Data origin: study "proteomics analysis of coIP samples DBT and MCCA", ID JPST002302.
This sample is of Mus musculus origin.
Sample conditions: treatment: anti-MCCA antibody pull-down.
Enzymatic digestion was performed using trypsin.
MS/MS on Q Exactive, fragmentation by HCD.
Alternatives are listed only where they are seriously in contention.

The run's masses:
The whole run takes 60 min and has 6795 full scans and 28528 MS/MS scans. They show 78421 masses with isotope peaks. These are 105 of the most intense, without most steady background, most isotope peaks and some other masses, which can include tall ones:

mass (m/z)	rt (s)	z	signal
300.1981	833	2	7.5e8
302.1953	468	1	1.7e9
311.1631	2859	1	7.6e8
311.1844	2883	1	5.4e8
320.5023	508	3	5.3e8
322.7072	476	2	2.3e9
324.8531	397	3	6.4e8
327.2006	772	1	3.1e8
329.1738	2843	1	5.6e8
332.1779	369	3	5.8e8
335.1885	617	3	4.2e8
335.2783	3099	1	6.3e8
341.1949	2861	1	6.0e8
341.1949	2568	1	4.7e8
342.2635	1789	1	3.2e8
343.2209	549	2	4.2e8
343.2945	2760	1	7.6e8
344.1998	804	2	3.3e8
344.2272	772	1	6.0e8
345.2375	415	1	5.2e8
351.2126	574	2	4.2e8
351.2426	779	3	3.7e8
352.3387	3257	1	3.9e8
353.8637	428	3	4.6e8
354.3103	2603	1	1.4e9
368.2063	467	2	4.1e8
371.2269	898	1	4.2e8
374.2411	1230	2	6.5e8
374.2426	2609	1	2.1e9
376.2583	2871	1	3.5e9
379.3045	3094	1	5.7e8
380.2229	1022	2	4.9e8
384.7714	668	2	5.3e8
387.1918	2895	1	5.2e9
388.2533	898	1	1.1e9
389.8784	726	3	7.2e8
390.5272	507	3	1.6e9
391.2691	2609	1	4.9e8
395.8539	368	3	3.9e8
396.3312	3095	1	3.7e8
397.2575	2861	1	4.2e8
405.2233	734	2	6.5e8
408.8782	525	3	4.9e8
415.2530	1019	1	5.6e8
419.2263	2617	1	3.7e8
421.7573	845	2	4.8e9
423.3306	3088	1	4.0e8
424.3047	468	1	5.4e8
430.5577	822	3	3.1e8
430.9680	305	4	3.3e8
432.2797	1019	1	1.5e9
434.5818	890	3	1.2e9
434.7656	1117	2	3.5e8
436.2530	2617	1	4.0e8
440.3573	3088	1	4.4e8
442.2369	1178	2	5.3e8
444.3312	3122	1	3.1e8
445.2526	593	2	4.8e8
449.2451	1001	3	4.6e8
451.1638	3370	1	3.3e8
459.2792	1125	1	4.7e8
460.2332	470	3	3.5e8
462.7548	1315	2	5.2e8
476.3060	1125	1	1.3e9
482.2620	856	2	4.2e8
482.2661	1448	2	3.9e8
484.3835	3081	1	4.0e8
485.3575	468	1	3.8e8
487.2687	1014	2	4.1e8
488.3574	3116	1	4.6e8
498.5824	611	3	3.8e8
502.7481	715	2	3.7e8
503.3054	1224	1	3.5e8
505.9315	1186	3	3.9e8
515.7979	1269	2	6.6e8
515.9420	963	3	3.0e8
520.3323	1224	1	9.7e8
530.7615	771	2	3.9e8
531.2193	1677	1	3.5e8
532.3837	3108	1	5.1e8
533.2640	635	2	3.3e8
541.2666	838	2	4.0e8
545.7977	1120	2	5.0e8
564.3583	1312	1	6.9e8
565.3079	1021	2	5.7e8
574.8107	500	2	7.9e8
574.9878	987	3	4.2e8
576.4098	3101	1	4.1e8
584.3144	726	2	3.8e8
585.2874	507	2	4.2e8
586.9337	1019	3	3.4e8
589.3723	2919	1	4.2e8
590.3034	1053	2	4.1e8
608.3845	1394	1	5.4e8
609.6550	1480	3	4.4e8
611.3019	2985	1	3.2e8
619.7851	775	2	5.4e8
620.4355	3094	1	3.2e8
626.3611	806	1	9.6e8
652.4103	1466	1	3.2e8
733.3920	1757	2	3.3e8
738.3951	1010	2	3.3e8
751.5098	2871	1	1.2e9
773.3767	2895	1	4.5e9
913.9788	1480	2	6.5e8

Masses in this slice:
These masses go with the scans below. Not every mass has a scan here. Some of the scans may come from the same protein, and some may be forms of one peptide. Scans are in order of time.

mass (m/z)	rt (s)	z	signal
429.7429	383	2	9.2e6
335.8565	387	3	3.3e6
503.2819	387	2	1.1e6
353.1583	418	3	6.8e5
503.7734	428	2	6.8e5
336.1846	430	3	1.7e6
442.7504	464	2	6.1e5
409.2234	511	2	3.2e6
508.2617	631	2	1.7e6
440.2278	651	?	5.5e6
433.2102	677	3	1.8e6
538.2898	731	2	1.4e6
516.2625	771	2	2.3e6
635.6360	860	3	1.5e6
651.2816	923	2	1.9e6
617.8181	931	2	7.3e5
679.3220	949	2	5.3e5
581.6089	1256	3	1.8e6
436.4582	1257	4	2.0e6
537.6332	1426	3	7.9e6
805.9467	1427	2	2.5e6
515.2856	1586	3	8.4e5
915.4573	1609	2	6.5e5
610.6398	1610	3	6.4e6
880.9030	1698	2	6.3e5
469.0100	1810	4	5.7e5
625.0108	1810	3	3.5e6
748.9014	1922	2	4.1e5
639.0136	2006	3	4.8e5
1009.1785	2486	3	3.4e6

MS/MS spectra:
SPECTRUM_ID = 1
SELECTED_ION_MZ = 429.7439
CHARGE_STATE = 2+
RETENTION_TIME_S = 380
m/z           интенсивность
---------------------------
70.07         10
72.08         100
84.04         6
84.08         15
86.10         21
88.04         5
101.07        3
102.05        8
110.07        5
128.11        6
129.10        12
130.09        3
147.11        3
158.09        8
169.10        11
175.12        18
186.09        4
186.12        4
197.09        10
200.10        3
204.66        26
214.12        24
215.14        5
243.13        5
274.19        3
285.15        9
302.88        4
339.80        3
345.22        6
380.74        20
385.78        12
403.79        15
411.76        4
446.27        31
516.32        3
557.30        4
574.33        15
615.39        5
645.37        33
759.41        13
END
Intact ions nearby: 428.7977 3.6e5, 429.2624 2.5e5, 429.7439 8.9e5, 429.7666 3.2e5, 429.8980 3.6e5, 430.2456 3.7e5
Likeliest peptide: VNAQTAVR
ID confidence: 99%
Annotation: 72.08 is imm(V); 84.04 is imm(Q-NH3); 101.07 is imm(Q); 158.09 is y1-NH3; 175.12 is y1; 186.09 is int(NA); 186.12 is a2; 197.09 is b2-NH3; 200.10 is int(AQ); 214.12 is b2; 274.19 is y2; 285.15 is b3; 345.22 is y3; 446.27 is y4; 557.30 is y5-NH3; 574.33 is y5; 645.37 is y6; 759.41 is y7

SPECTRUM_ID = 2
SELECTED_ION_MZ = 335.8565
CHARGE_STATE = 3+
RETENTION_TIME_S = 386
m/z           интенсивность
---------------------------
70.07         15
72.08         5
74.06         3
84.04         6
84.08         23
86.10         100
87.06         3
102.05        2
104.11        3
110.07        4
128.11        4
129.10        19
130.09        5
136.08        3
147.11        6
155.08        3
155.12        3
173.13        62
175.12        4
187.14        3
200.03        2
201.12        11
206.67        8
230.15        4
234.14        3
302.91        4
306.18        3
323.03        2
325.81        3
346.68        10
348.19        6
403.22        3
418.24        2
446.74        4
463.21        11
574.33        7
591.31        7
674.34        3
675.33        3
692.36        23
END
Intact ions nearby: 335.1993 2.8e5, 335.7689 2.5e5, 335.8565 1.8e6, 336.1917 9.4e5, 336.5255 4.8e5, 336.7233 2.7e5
Likeliest peptide: LSITKDNSK
ID confidence: 99%
Annotation: 74.06 is y1 2+; 84.08 is imm(K-NH3); 86.10 is imm(L/I); 87.06 is imm(N); 129.10 is y1-H2O; 130.09 is y1-NH3; 147.11 is y1; 173.13 is a2; 201.12 is b2; 230.15 is int(TK); 234.14 is y2; 346.68 is y6 2+; 348.19 is y3; 403.22 is y7 2+; 446.74 is y8 2+; 463.21 is y4; 591.31 is y5; 674.34 is y6-H2O; 675.33 is y6-NH3; 692.36 is y6

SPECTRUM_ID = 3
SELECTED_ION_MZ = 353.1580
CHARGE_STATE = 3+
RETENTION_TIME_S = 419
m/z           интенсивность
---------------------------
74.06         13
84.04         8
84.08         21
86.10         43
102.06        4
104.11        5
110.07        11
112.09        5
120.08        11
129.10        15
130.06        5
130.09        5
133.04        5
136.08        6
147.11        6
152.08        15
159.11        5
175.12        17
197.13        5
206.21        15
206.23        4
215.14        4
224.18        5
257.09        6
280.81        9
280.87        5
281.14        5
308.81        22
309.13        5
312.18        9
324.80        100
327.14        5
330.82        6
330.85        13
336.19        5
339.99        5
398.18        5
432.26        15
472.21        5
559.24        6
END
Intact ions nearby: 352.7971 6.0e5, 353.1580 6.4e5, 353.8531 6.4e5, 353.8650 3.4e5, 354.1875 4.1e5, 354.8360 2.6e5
Likeliest peptide: [Acetyl]-HFATSC[Carbamidomethyl]HR
ID confidence: 70%
Annotation: 74.06 is imm(T); 110.07 is imm(H); 112.09 is imm(R-NH3); 120.08 is imm(F); 133.04 is imm(C(cam)); 152.08 is a1; 175.12 is y1; 309.13 is b2-H2O; 312.18 is y2; 327.14 is b2; 398.18 is b3; 472.21 is y3; 559.24 is y4

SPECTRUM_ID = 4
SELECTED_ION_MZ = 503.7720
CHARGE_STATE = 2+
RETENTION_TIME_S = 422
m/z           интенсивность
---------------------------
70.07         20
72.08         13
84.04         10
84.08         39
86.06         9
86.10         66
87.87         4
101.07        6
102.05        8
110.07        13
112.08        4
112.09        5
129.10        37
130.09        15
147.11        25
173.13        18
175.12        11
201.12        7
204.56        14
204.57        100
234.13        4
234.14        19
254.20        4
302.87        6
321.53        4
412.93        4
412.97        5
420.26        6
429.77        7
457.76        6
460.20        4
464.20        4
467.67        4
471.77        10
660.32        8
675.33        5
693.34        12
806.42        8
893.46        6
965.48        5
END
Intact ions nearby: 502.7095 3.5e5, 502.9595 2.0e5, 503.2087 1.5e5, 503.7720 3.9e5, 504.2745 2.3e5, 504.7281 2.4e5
Against scan 2, the neutral mass is about 0.98 Da heavier. The peaks in common include scan 2's b2, y1 and y2. Shifted by that mass: that scan's y4 to 464.20, y6 to 693.34.
Likeliest peptide: LSITKDN[Deamidated]SK
ID confidence: 95%
Annotation: 84.08 is imm(K-NH3); 86.10 is imm(L/I); 129.10 is y1-H2O; 130.09 is y1-NH3; 147.11 is y1; 173.13 is a2; 201.12 is b2; 234.14 is y2; 460.20 is int(TKDN[Deamidated]); 464.20 is y4; 675.33 is y6-H2O; 693.34 is y6; 806.42 is y7; 893.46 is y8

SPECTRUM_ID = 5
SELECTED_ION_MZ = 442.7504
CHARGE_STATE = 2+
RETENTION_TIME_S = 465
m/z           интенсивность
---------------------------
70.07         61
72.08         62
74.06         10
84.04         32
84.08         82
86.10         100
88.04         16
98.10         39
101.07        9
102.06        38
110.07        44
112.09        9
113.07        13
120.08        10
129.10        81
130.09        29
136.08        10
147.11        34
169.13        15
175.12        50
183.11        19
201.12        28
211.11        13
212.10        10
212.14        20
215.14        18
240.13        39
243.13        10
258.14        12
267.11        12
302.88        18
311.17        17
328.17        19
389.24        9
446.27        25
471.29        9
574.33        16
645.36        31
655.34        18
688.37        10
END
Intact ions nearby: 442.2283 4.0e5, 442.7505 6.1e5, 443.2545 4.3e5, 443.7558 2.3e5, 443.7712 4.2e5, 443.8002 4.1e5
Compared with scan 1, the neutral mass is about 26.01 Da heavier. The peaks in common include scan 1's y1, y4, y5 and y6. Shifted by that mass: scan 1's b2 to 240.13, b3 to 311.17.
Likeliest peptide: [Delta:H(2)C(2)]-VNAQTAVR
ID confidence: 85%
Annotation: 72.08 is imm(V); 74.06 is imm(T); 84.04 is imm(Q-NH3); 98.10 is a1; 101.07 is imm(Q); 112.09 is imm(R-NH3); 175.12 is y1; 212.14 is a2; 240.13 is b2; 311.17 is b3; 446.27 is y4; 574.33 is y5; 645.36 is y6

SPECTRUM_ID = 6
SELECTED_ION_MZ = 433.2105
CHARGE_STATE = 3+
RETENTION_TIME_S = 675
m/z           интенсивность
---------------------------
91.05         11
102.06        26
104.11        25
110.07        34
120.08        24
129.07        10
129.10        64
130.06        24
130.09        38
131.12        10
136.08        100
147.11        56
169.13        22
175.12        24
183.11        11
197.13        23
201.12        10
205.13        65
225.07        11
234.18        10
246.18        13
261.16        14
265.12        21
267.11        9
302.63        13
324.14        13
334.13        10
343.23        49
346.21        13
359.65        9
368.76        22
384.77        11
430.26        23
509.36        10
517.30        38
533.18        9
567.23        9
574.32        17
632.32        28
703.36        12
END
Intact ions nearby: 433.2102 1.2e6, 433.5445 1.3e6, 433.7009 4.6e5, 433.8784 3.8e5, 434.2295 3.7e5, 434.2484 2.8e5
Likeliest peptide: NWHEVN[Deamidated]SSPVK
ID confidence: 99%
Annotation: 102.06 is imm(E); 110.07 is imm(H); 129.10 is y1-H2O; 130.09 is y1-NH3; 147.11 is y1; 246.18 is y2; 343.23 is y3; 430.26 is y4; 517.30 is y5; 567.23 is b4; 632.32 is y6

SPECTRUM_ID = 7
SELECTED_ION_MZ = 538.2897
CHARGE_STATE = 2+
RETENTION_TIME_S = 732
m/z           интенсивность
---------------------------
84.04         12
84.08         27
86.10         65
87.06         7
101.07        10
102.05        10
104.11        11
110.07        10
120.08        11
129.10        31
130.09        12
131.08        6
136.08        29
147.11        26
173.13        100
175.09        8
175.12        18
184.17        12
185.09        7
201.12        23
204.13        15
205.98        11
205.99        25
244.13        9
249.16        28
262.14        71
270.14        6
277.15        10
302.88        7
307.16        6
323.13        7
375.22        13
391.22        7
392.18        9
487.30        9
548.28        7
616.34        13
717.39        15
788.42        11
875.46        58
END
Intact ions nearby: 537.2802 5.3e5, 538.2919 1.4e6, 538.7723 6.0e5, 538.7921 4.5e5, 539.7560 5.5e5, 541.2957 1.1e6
Likeliest peptide: SISATEAIQR
ID confidence: 99%
Annotation: 84.04 is imm(E-H2O); 86.10 is imm(L/I); 101.07 is imm(Q); 102.05 is imm(E); 173.13 is a2; 175.12 is y1; 201.12 is b2; 270.14 is b3-H2O; 487.30 is y4; 616.34 is y5; 717.39 is y6; 788.42 is y7; 875.46 is y8

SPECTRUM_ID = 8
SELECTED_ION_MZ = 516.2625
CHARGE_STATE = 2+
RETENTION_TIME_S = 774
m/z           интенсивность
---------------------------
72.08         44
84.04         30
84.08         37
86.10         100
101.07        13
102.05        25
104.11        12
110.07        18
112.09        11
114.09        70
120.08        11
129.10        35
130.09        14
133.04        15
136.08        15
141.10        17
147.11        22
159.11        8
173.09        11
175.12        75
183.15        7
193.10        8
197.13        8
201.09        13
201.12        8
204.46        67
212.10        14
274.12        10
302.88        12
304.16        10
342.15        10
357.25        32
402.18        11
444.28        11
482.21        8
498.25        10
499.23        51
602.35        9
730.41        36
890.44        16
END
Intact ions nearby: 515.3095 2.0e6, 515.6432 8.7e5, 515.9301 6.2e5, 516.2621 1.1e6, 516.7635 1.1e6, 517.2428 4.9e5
Likeliest peptide: [Acetyl]-VC[Carbamidomethyl]GASASPLK
ID confidence: 90%
Annotation: 72.08 is imm(V); 84.08 is imm(K-NH3); 86.10 is imm(L/I); 114.09 is a1; 129.10 is y1-H2O; 130.09 is y1-NH3; 133.04 is imm(C(cam)); 147.11 is y1; 274.12 is a2; 357.25 is y3; 444.28 is y4; 602.35 is y6; 730.41 is y8; 890.44 is y9

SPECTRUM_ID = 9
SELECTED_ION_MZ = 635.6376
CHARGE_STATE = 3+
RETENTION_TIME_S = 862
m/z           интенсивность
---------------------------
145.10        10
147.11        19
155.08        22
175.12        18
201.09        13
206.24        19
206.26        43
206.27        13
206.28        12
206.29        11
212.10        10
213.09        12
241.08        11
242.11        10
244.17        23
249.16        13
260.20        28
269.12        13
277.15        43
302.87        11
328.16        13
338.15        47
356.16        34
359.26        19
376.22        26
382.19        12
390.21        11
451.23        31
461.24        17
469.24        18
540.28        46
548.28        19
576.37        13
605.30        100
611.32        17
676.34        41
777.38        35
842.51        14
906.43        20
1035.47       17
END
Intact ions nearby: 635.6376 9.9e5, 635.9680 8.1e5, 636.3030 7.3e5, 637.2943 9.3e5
Likeliest peptide: [Delta:H(2)C(2)]-AGNSLAASTAEETAGSAQSR
ID confidence: 90%
Annotation: 155.08 is b2; 175.12 is y1; 201.09 is int(AE); 269.12 is b3; 328.16 is a4; 338.15 is b4-H2O; 356.16 is b4; 390.21 is y3; 451.23 is b5-H2O; 461.24 is y4; 469.24 is b5; 540.28 is b6; 548.28 is y5; 605.30 is y6; 611.32 is b7; 676.34 is y7; 777.38 is y8; 906.43 is y9; 1035.47 is y10

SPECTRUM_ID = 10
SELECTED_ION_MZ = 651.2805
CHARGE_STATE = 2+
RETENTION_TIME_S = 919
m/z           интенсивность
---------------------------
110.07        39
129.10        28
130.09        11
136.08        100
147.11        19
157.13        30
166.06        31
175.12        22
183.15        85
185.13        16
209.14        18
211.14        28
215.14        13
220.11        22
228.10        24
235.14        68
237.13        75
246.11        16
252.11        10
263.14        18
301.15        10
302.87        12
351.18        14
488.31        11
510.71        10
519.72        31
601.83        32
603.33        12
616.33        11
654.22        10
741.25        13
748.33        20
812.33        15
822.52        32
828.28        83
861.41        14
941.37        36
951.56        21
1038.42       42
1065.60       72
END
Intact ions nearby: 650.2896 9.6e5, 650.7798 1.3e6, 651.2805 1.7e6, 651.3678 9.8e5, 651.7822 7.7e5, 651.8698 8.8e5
Likeliest peptide: STGMIEM[Oxidation]VM[Oxidation]DR
ID confidence: 90%
Annotation: 175.12 is y1; 228.10 is b3-H2O; 246.11 is b3; 519.72 is y8-H2O 2+; 748.33 is y6-CH4SO; 812.33 is y6; 861.41 is y7-CH4SO

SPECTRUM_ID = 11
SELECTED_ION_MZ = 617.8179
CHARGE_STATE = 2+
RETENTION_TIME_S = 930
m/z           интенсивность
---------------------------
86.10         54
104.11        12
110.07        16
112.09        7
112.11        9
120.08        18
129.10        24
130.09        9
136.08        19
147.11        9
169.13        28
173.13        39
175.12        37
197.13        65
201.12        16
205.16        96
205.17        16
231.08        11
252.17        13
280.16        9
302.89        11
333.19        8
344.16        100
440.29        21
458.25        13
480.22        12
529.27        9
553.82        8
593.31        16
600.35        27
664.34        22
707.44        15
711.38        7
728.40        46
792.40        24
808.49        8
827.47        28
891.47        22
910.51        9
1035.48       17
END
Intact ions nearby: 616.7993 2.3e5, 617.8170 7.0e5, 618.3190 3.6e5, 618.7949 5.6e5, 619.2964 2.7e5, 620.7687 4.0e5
Likeliest peptide: [Acetyl]-LGMVQAIM[Oxidation]SAR
ID confidence: 80%
Annotation: 86.10 is imm(L/I); 112.09 is imm(R-NH3); 175.12 is y1; 333.19 is y3; 344.16 is b3; 480.22 is y4; 593.31 is y5; 600.35 is y6-CH4SO; 664.34 is y6; 728.40 is y7-CH4SO; 792.40 is y7; 827.47 is y8-CH4SO; 891.47 is y8

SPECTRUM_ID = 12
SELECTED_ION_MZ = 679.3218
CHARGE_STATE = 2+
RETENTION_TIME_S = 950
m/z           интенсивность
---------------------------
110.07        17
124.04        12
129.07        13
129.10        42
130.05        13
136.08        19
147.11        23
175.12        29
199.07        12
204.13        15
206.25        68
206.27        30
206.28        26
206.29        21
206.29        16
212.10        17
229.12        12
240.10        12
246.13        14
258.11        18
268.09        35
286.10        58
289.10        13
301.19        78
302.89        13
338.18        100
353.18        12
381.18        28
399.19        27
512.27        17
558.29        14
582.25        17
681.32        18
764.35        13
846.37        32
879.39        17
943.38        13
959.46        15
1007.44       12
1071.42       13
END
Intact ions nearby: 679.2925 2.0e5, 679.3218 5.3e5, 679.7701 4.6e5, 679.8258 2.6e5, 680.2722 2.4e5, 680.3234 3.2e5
Likeliest peptide: [Delta:H(2)C(2)]-DGSLIC[Carbamidomethyl]QAGEPGK
ID confidence: 85%
Annotation: 129.10 is y1-H2O; 147.11 is y1; 199.07 is b2; 204.13 is y2; 258.11 is a3; 268.09 is b3-H2O; 286.10 is b3; 301.19 is y3; 381.18 is b4-H2O; 399.19 is b4; 512.27 is b5; 558.29 is y6; 846.37 is y8; 959.46 is y9

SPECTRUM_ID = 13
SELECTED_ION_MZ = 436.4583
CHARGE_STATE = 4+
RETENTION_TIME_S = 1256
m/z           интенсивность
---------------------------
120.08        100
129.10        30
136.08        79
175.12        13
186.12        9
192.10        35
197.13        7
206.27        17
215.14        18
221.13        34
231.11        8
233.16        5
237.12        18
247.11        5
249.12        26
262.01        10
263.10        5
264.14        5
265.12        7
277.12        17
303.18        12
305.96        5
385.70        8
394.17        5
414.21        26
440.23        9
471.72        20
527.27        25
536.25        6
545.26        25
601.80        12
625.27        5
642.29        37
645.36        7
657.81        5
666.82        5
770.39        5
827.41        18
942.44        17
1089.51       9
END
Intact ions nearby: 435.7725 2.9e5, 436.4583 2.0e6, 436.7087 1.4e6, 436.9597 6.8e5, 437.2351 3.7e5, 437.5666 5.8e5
Likeliest peptide: YTFEIFDGKDSHQR
ID confidence: 99%
Annotation: 120.08 is imm(F); 136.08 is imm(Y); 175.12 is y1; 186.12 is int(GK); 221.13 is int(TF-CO); 231.11 is int(TF-H2O); 237.12 is a2; 247.11 is b2-H2O; 249.12 is int(TF); 263.10 is int(FD); 264.14 is y4 2+; 265.12 is b2; 277.12 is int(FE); 303.18 is y2; 385.70 is y6 2+; 394.17 is b3-H2O; 414.21 is y7 2+; 440.23 is y3; 471.72 is y8 2+; 527.27 is y4; 536.25 is y9-H2O 2+; 545.26 is y9 2+; 601.80 is y10 2+; 625.27 is y5-NH3; 642.29 is y5; 770.39 is y6; 827.41 is y7; 942.44 is y8; 1089.51 is y9

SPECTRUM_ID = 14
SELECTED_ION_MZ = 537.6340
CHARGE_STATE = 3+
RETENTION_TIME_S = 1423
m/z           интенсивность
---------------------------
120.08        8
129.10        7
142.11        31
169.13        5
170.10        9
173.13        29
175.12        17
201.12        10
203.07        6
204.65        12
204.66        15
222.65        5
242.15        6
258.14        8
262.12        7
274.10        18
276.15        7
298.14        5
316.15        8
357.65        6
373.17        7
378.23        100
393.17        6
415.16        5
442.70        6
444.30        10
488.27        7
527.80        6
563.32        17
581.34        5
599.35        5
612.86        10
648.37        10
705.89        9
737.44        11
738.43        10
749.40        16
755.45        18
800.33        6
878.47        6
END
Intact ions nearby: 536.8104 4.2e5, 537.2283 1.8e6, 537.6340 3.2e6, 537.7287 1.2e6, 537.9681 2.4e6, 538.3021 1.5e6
Likeliest peptide: ISDAVAALDPVDLRR
ID confidence: 99%
Annotation: 173.13 is a2; 175.12 is y1; 201.12 is b2; 203.07 is int(SD); 222.65 is y3 2+; 242.15 is int(AVA); 274.10 is int(SDA); 298.14 is b3-H2O; 316.15 is b3; 373.17 is int(SDAV); 378.23 is y6 2+; 444.30 is y3; 527.80 is y9 2+; 563.32 is y10 2+; 581.34 is int(PVDLR); 612.86 is y11 2+; 648.37 is y12 2+; 705.89 is y13 2+; 737.44 is y6-H2O; 738.43 is y6-NH3; 749.40 is y14 2+; 755.45 is y6

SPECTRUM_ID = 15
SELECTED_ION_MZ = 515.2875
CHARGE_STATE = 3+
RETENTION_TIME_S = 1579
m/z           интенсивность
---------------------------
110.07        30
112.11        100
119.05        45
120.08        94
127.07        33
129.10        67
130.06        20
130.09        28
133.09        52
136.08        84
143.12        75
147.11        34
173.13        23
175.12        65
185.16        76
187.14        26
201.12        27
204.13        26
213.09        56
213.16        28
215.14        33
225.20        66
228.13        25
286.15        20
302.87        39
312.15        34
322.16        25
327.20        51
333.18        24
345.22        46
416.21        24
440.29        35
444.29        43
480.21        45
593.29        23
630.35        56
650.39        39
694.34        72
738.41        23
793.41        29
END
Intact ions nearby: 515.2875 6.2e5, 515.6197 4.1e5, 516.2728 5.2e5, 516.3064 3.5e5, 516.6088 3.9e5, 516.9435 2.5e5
Likeliest peptide: VIGGLPDVVTIM[Oxidation]EGK
ID confidence: 90%
Annotation: 129.10 is y1-H2O; 130.09 is y1-NH3; 147.11 is y1; 185.16 is a2; 204.13 is y2; 213.16 is b2; 228.13 is int(IGG); 312.15 is int(PDV); 327.20 is b4; 333.18 is y3; 416.21 is y4-CH4SO; 440.29 is b5; 480.21 is y4; 593.29 is y5; 630.35 is y6-CH4SO; 694.34 is y6; 793.41 is y7

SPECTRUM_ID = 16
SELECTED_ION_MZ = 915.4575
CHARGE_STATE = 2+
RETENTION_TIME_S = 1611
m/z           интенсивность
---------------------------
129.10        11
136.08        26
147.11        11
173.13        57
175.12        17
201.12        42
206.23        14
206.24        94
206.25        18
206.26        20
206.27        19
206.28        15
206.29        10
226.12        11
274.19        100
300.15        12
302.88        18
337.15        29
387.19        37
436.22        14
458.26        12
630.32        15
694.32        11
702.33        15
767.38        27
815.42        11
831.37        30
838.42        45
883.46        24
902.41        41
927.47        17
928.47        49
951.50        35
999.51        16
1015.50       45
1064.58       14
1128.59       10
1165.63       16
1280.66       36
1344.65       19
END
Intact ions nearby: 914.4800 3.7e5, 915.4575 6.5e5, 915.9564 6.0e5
Likeliest peptide: SLADVDTILAHTM[Oxidation]GDVR
ID confidence: 99%
Annotation: 173.13 is a2; 175.12 is y1; 201.12 is b2; 274.19 is y2; 300.15 is int(LAD); 387.19 is b4; 630.32 is y6-CH4SO; 694.32 is y6; 702.33 is b7; 767.38 is y7-CH4SO; 815.42 is b8; 831.37 is y7; 838.42 is y8-CH4SO; 883.46 is prec-CH4SO 2+; 902.41 is y8; 951.50 is y9-CH4SO; 1015.50 is y9; 1064.58 is y10-CH4SO; 1128.59 is y10; 1165.63 is y11-CH4SO; 1280.66 is y12-CH4SO; 1344.65 is y12

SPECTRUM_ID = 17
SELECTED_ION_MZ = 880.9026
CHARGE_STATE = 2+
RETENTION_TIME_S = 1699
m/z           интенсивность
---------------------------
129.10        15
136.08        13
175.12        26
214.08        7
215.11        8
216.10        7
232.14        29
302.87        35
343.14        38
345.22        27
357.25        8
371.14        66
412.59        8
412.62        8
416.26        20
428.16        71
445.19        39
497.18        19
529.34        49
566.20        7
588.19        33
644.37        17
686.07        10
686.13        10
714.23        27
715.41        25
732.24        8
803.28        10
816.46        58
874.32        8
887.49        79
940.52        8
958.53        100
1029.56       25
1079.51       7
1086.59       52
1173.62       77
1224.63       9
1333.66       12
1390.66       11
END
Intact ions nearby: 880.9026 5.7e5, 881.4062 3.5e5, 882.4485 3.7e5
Likeliest peptide: C[Pyro-carbamidomethyl]GGLGC[Carbamidomethyl]SGAAATADLALGR
ID confidence: 70%
Annotation: 175.12 is y1; 215.11 is y2-NH3; 216.10 is int(SGA); 232.14 is y2; 343.14 is a4; 345.22 is y3; 371.14 is b4; 416.26 is y4; 428.16 is b5; 529.34 is y5; 588.19 is b6; 644.37 is y6; 714.23 is b8-H2O; 715.41 is y7; 732.24 is b8; 803.28 is b9; 816.46 is y8; 874.32 is b10; 887.49 is y9; 940.52 is y10-H2O; 958.53 is y10; 1029.56 is y11; 1086.59 is y12; 1173.62 is y13; 1333.66 is y14; 1390.66 is y15

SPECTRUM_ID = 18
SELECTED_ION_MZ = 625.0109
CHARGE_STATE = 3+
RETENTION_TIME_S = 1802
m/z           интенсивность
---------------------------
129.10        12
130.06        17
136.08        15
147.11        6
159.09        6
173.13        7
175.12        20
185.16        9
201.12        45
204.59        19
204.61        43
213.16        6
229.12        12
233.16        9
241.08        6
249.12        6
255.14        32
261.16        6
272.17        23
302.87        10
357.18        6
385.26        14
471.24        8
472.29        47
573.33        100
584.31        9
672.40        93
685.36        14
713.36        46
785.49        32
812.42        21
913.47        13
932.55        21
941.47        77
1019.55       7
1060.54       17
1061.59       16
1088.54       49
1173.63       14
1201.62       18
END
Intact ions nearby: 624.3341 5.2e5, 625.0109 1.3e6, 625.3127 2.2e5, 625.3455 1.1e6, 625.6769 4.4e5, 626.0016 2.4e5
Likeliest peptide: LREGQEVEFLVTSLPR
ID confidence: 99%
Annotation: 173.13 is int(VT-CO); 175.12 is y1; 185.16 is int(LV-CO); 201.12 is int(VT); 213.16 is int(LV); 229.12 is int(EV); 233.16 is int(FL-CO); 255.14 is y2-NH3; 261.16 is int(FL); 272.17 is y2; 357.18 is b6 2+; 385.26 is y3; 471.24 is b8 2+; 472.29 is y4; 573.33 is y5; 584.31 is b5; 672.40 is y6; 685.36 is a6; 713.36 is b6; 785.49 is y7; 812.42 is b7; 913.47 is a8; 932.55 is y8; 941.47 is b8; 1060.54 is a9; 1061.59 is y9; 1088.54 is b9; 1173.63 is a10; 1201.62 is b10

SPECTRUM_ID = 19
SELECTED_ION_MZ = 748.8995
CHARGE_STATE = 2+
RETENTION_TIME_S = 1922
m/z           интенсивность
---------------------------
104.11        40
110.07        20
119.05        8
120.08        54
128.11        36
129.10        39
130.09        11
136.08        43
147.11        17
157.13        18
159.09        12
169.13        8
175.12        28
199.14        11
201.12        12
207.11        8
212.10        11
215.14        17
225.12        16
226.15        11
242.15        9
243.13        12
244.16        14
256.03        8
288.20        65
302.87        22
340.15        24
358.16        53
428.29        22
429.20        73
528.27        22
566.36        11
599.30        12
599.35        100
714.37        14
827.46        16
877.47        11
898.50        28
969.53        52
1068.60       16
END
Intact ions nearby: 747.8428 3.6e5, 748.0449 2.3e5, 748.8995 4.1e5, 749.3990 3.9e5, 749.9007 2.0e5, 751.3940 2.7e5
Likeliest peptide: [Acetyl]-ISDAVAALDPVDLR
ID confidence: 90%
Annotation: 128.11 is a1; 175.12 is y1; 215.14 is a2; 225.12 is b2-H2O; 242.15 is int(AVA); 243.13 is b2; 288.20 is y2; 340.15 is b3-H2O; 358.16 is b3; 429.20 is b4; 528.27 is b5; 599.30 is b6; 599.35 is y5; 714.37 is y6; 827.46 is y7; 898.50 is y8; 969.53 is y9; 1068.60 is y10

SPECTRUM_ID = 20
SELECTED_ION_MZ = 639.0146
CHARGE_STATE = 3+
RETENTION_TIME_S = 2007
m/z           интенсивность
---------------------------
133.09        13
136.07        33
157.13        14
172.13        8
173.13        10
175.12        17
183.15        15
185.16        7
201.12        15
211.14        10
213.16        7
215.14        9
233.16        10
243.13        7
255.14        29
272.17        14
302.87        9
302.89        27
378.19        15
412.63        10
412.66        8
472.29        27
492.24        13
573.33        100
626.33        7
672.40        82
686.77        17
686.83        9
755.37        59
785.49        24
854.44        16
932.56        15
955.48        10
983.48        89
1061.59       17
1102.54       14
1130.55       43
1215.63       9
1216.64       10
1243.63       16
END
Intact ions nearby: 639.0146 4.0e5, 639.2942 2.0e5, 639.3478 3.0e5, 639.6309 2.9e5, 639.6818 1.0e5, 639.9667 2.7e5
Compared with scan 18, this peptide measures about 42.01 Da heavier. Shared peaks include that scan's y1, y2, y4, y5, y6, y7, y8 and y9. Moved by the same mass, divided by the ion's charge: scan 18's b5 to 626.33, b6 to 755.37, b6 2+ to 378.19, b7 to 854.44, b8 to 983.48.
Likeliest peptide: [Acetyl]-LREGQEVEFLVTSLPR
ID confidence: 70%
Annotation: 173.13 is int(VT-CO); 175.12 is y1; 183.15 is int(LP-CO); 185.16 is int(LV-CO); 201.12 is int(VT); 211.14 is int(LP); 213.16 is int(LV); 255.14 is y2-NH3; 272.17 is y2; 378.19 is b6 2+; 472.29 is y4; 492.24 is b8 2+; 573.33 is y5; 626.33 is b5; 672.40 is y6; 755.37 is b6; 785.49 is y7; 854.44 is b7; 932.56 is y8; 955.48 is a8; 983.48 is b8; 1061.59 is y9; 1130.55 is b9; 1215.63 is a10; 1216.64 is a10 M+1; 1243.63 is b10

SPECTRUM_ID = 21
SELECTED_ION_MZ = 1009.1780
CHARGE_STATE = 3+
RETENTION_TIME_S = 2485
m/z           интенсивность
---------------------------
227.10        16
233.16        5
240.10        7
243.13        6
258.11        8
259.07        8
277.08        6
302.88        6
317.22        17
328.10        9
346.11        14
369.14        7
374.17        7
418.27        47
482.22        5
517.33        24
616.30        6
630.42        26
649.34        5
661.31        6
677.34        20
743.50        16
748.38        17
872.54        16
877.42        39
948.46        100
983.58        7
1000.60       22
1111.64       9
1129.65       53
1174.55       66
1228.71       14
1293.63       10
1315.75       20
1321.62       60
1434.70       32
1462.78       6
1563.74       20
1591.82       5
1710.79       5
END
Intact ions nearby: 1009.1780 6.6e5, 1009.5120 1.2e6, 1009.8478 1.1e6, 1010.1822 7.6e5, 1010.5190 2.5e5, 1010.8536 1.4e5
Likeliest peptide: [Gln->pyro-Glu]-QFAPIHAEAPEFIEM[Oxidation]SVEQEILVTGIK
ID confidence: 99%
Annotation: 227.10 is int(PE); 240.10 is int(EQ-H2O); 243.13 is int(IE); 258.11 is int(EQ); 259.07 is int(EM[Oxidation]-H2O); 277.08 is int(EM[Oxidation]); 317.22 is y3; 374.17 is int(PEF); 418.27 is y4; 517.33 is y5; 616.30 is int(PEFIE); 630.42 is y6; 649.34 is a6; 661.31 is b12 2+; 677.34 is b6; 743.50 is y7; 748.38 is b7; 872.54 is y8; 877.42 is b8; 948.46 is b9; 983.58 is y9-NH3; 1000.60 is y9; 1111.64 is y10-H2O; 1129.65 is y10; 1174.55 is b11; 1228.71 is y11; 1293.63 is a12; 1315.75 is y12; 1321.62 is b12; 1434.70 is b13; 1462.78 is y13; 1563.74 is b14; 1591.82 is y14; 1710.79 is b15

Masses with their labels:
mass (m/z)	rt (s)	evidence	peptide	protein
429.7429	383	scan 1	VNAQTAVR	Myom2
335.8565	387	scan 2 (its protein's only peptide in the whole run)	LSITKDNSK	CP1-10VH (rests on one peptide)
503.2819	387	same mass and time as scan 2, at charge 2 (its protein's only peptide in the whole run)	LSITKDNSK	CP1-10VH (rests on one peptide)
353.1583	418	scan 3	[Acetyl]-HFATSC[Carbamidomethyl]HR (uncertain)	Lamb2, if the peptide is right
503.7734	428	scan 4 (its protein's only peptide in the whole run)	LSITKDN[Deamidated]SK	CP1-10VH (rests on one peptide)
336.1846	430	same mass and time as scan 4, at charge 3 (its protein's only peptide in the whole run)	LSITKDN[Deamidated]SK	CP1-10VH (rests on one peptide)
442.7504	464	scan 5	[Delta:H(2)C(2)]-VNAQTAVR	Myom2
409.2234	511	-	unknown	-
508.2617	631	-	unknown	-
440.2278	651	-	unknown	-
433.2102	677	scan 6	NWHEVN[Deamidated]SSPVK	Myom2
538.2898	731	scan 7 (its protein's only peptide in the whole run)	SISATEAIQR	Nlrx1 (rests on one peptide)
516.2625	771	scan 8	[Acetyl]-VC[Carbamidomethyl]GASASPLK	Myom2
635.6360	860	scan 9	[Delta:H(2)C(2)]-AGNSLAASTAEETAGSAQSR	Lamb2
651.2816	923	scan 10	STGMIEM[Oxidation]VM[Oxidation]DR	Myom2
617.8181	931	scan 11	[Acetyl]-LGMVQAIM[Oxidation]SAR (uncertain)	Lamb2, if the peptide is right
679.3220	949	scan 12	[Delta:H(2)C(2)]-DGSLIC[Carbamidomethyl]QAGEPGK	Myom2
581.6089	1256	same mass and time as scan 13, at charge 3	YTFEIFDGKDSHQR	Myom2
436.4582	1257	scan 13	YTFEIFDGKDSHQR	Myom2
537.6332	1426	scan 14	ISDAVAALDPVDLRR	Myom2
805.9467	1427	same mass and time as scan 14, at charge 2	ISDAVAALDPVDLRR	Myom2
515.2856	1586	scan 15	VIGGLPDVVTIM[Oxidation]EGK	Myom2
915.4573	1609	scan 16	SLADVDTILAHTM[Oxidation]GDVR	Lamb2
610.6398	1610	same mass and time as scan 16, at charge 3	SLADVDTILAHTM[Oxidation]GDVR	Lamb2
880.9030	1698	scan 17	C[Pyro-carbamidomethyl]GGLGC[Carbamidomethyl]SGAAATADLALGR (uncertain)	Lamb2, if the peptide is right
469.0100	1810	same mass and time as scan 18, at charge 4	LREGQEVEFLVTSLPR	Lamb2
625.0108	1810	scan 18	LREGQEVEFLVTSLPR	Lamb2
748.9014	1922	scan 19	[Acetyl]-ISDAVAALDPVDLR	Myom2
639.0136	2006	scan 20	[Acetyl]-LREGQEVEFLVTSLPR (uncertain)	Lamb2, if the peptide is right
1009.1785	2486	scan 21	[Gln->pyro-Glu]-QFAPIHAEAPEFIEM[Oxidation]SVEQEILVTGIK	Atp5f1b

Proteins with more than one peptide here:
- Scans 1, 5, 6, 8, 10, 12, 13, 14, 15 and 19: 9 peptides of Myomesin 2 (Myom2, Q14BI5). These scans cover residues 190-202, 471-485, 559-566, 756-766, 1069-1079, 1230-1239, 1301-1314 and 1346-1360 of its 1463 residues.
- Scans 9, 16 and 18: 3 peptides of Laminin subunit beta-2 (Lamb2, Q61292). These scans cover residues 605-620, 1566-1582 and 1676-1695 of its 1799 residues. Scans 3, 11, 17 and 20 may belong here too.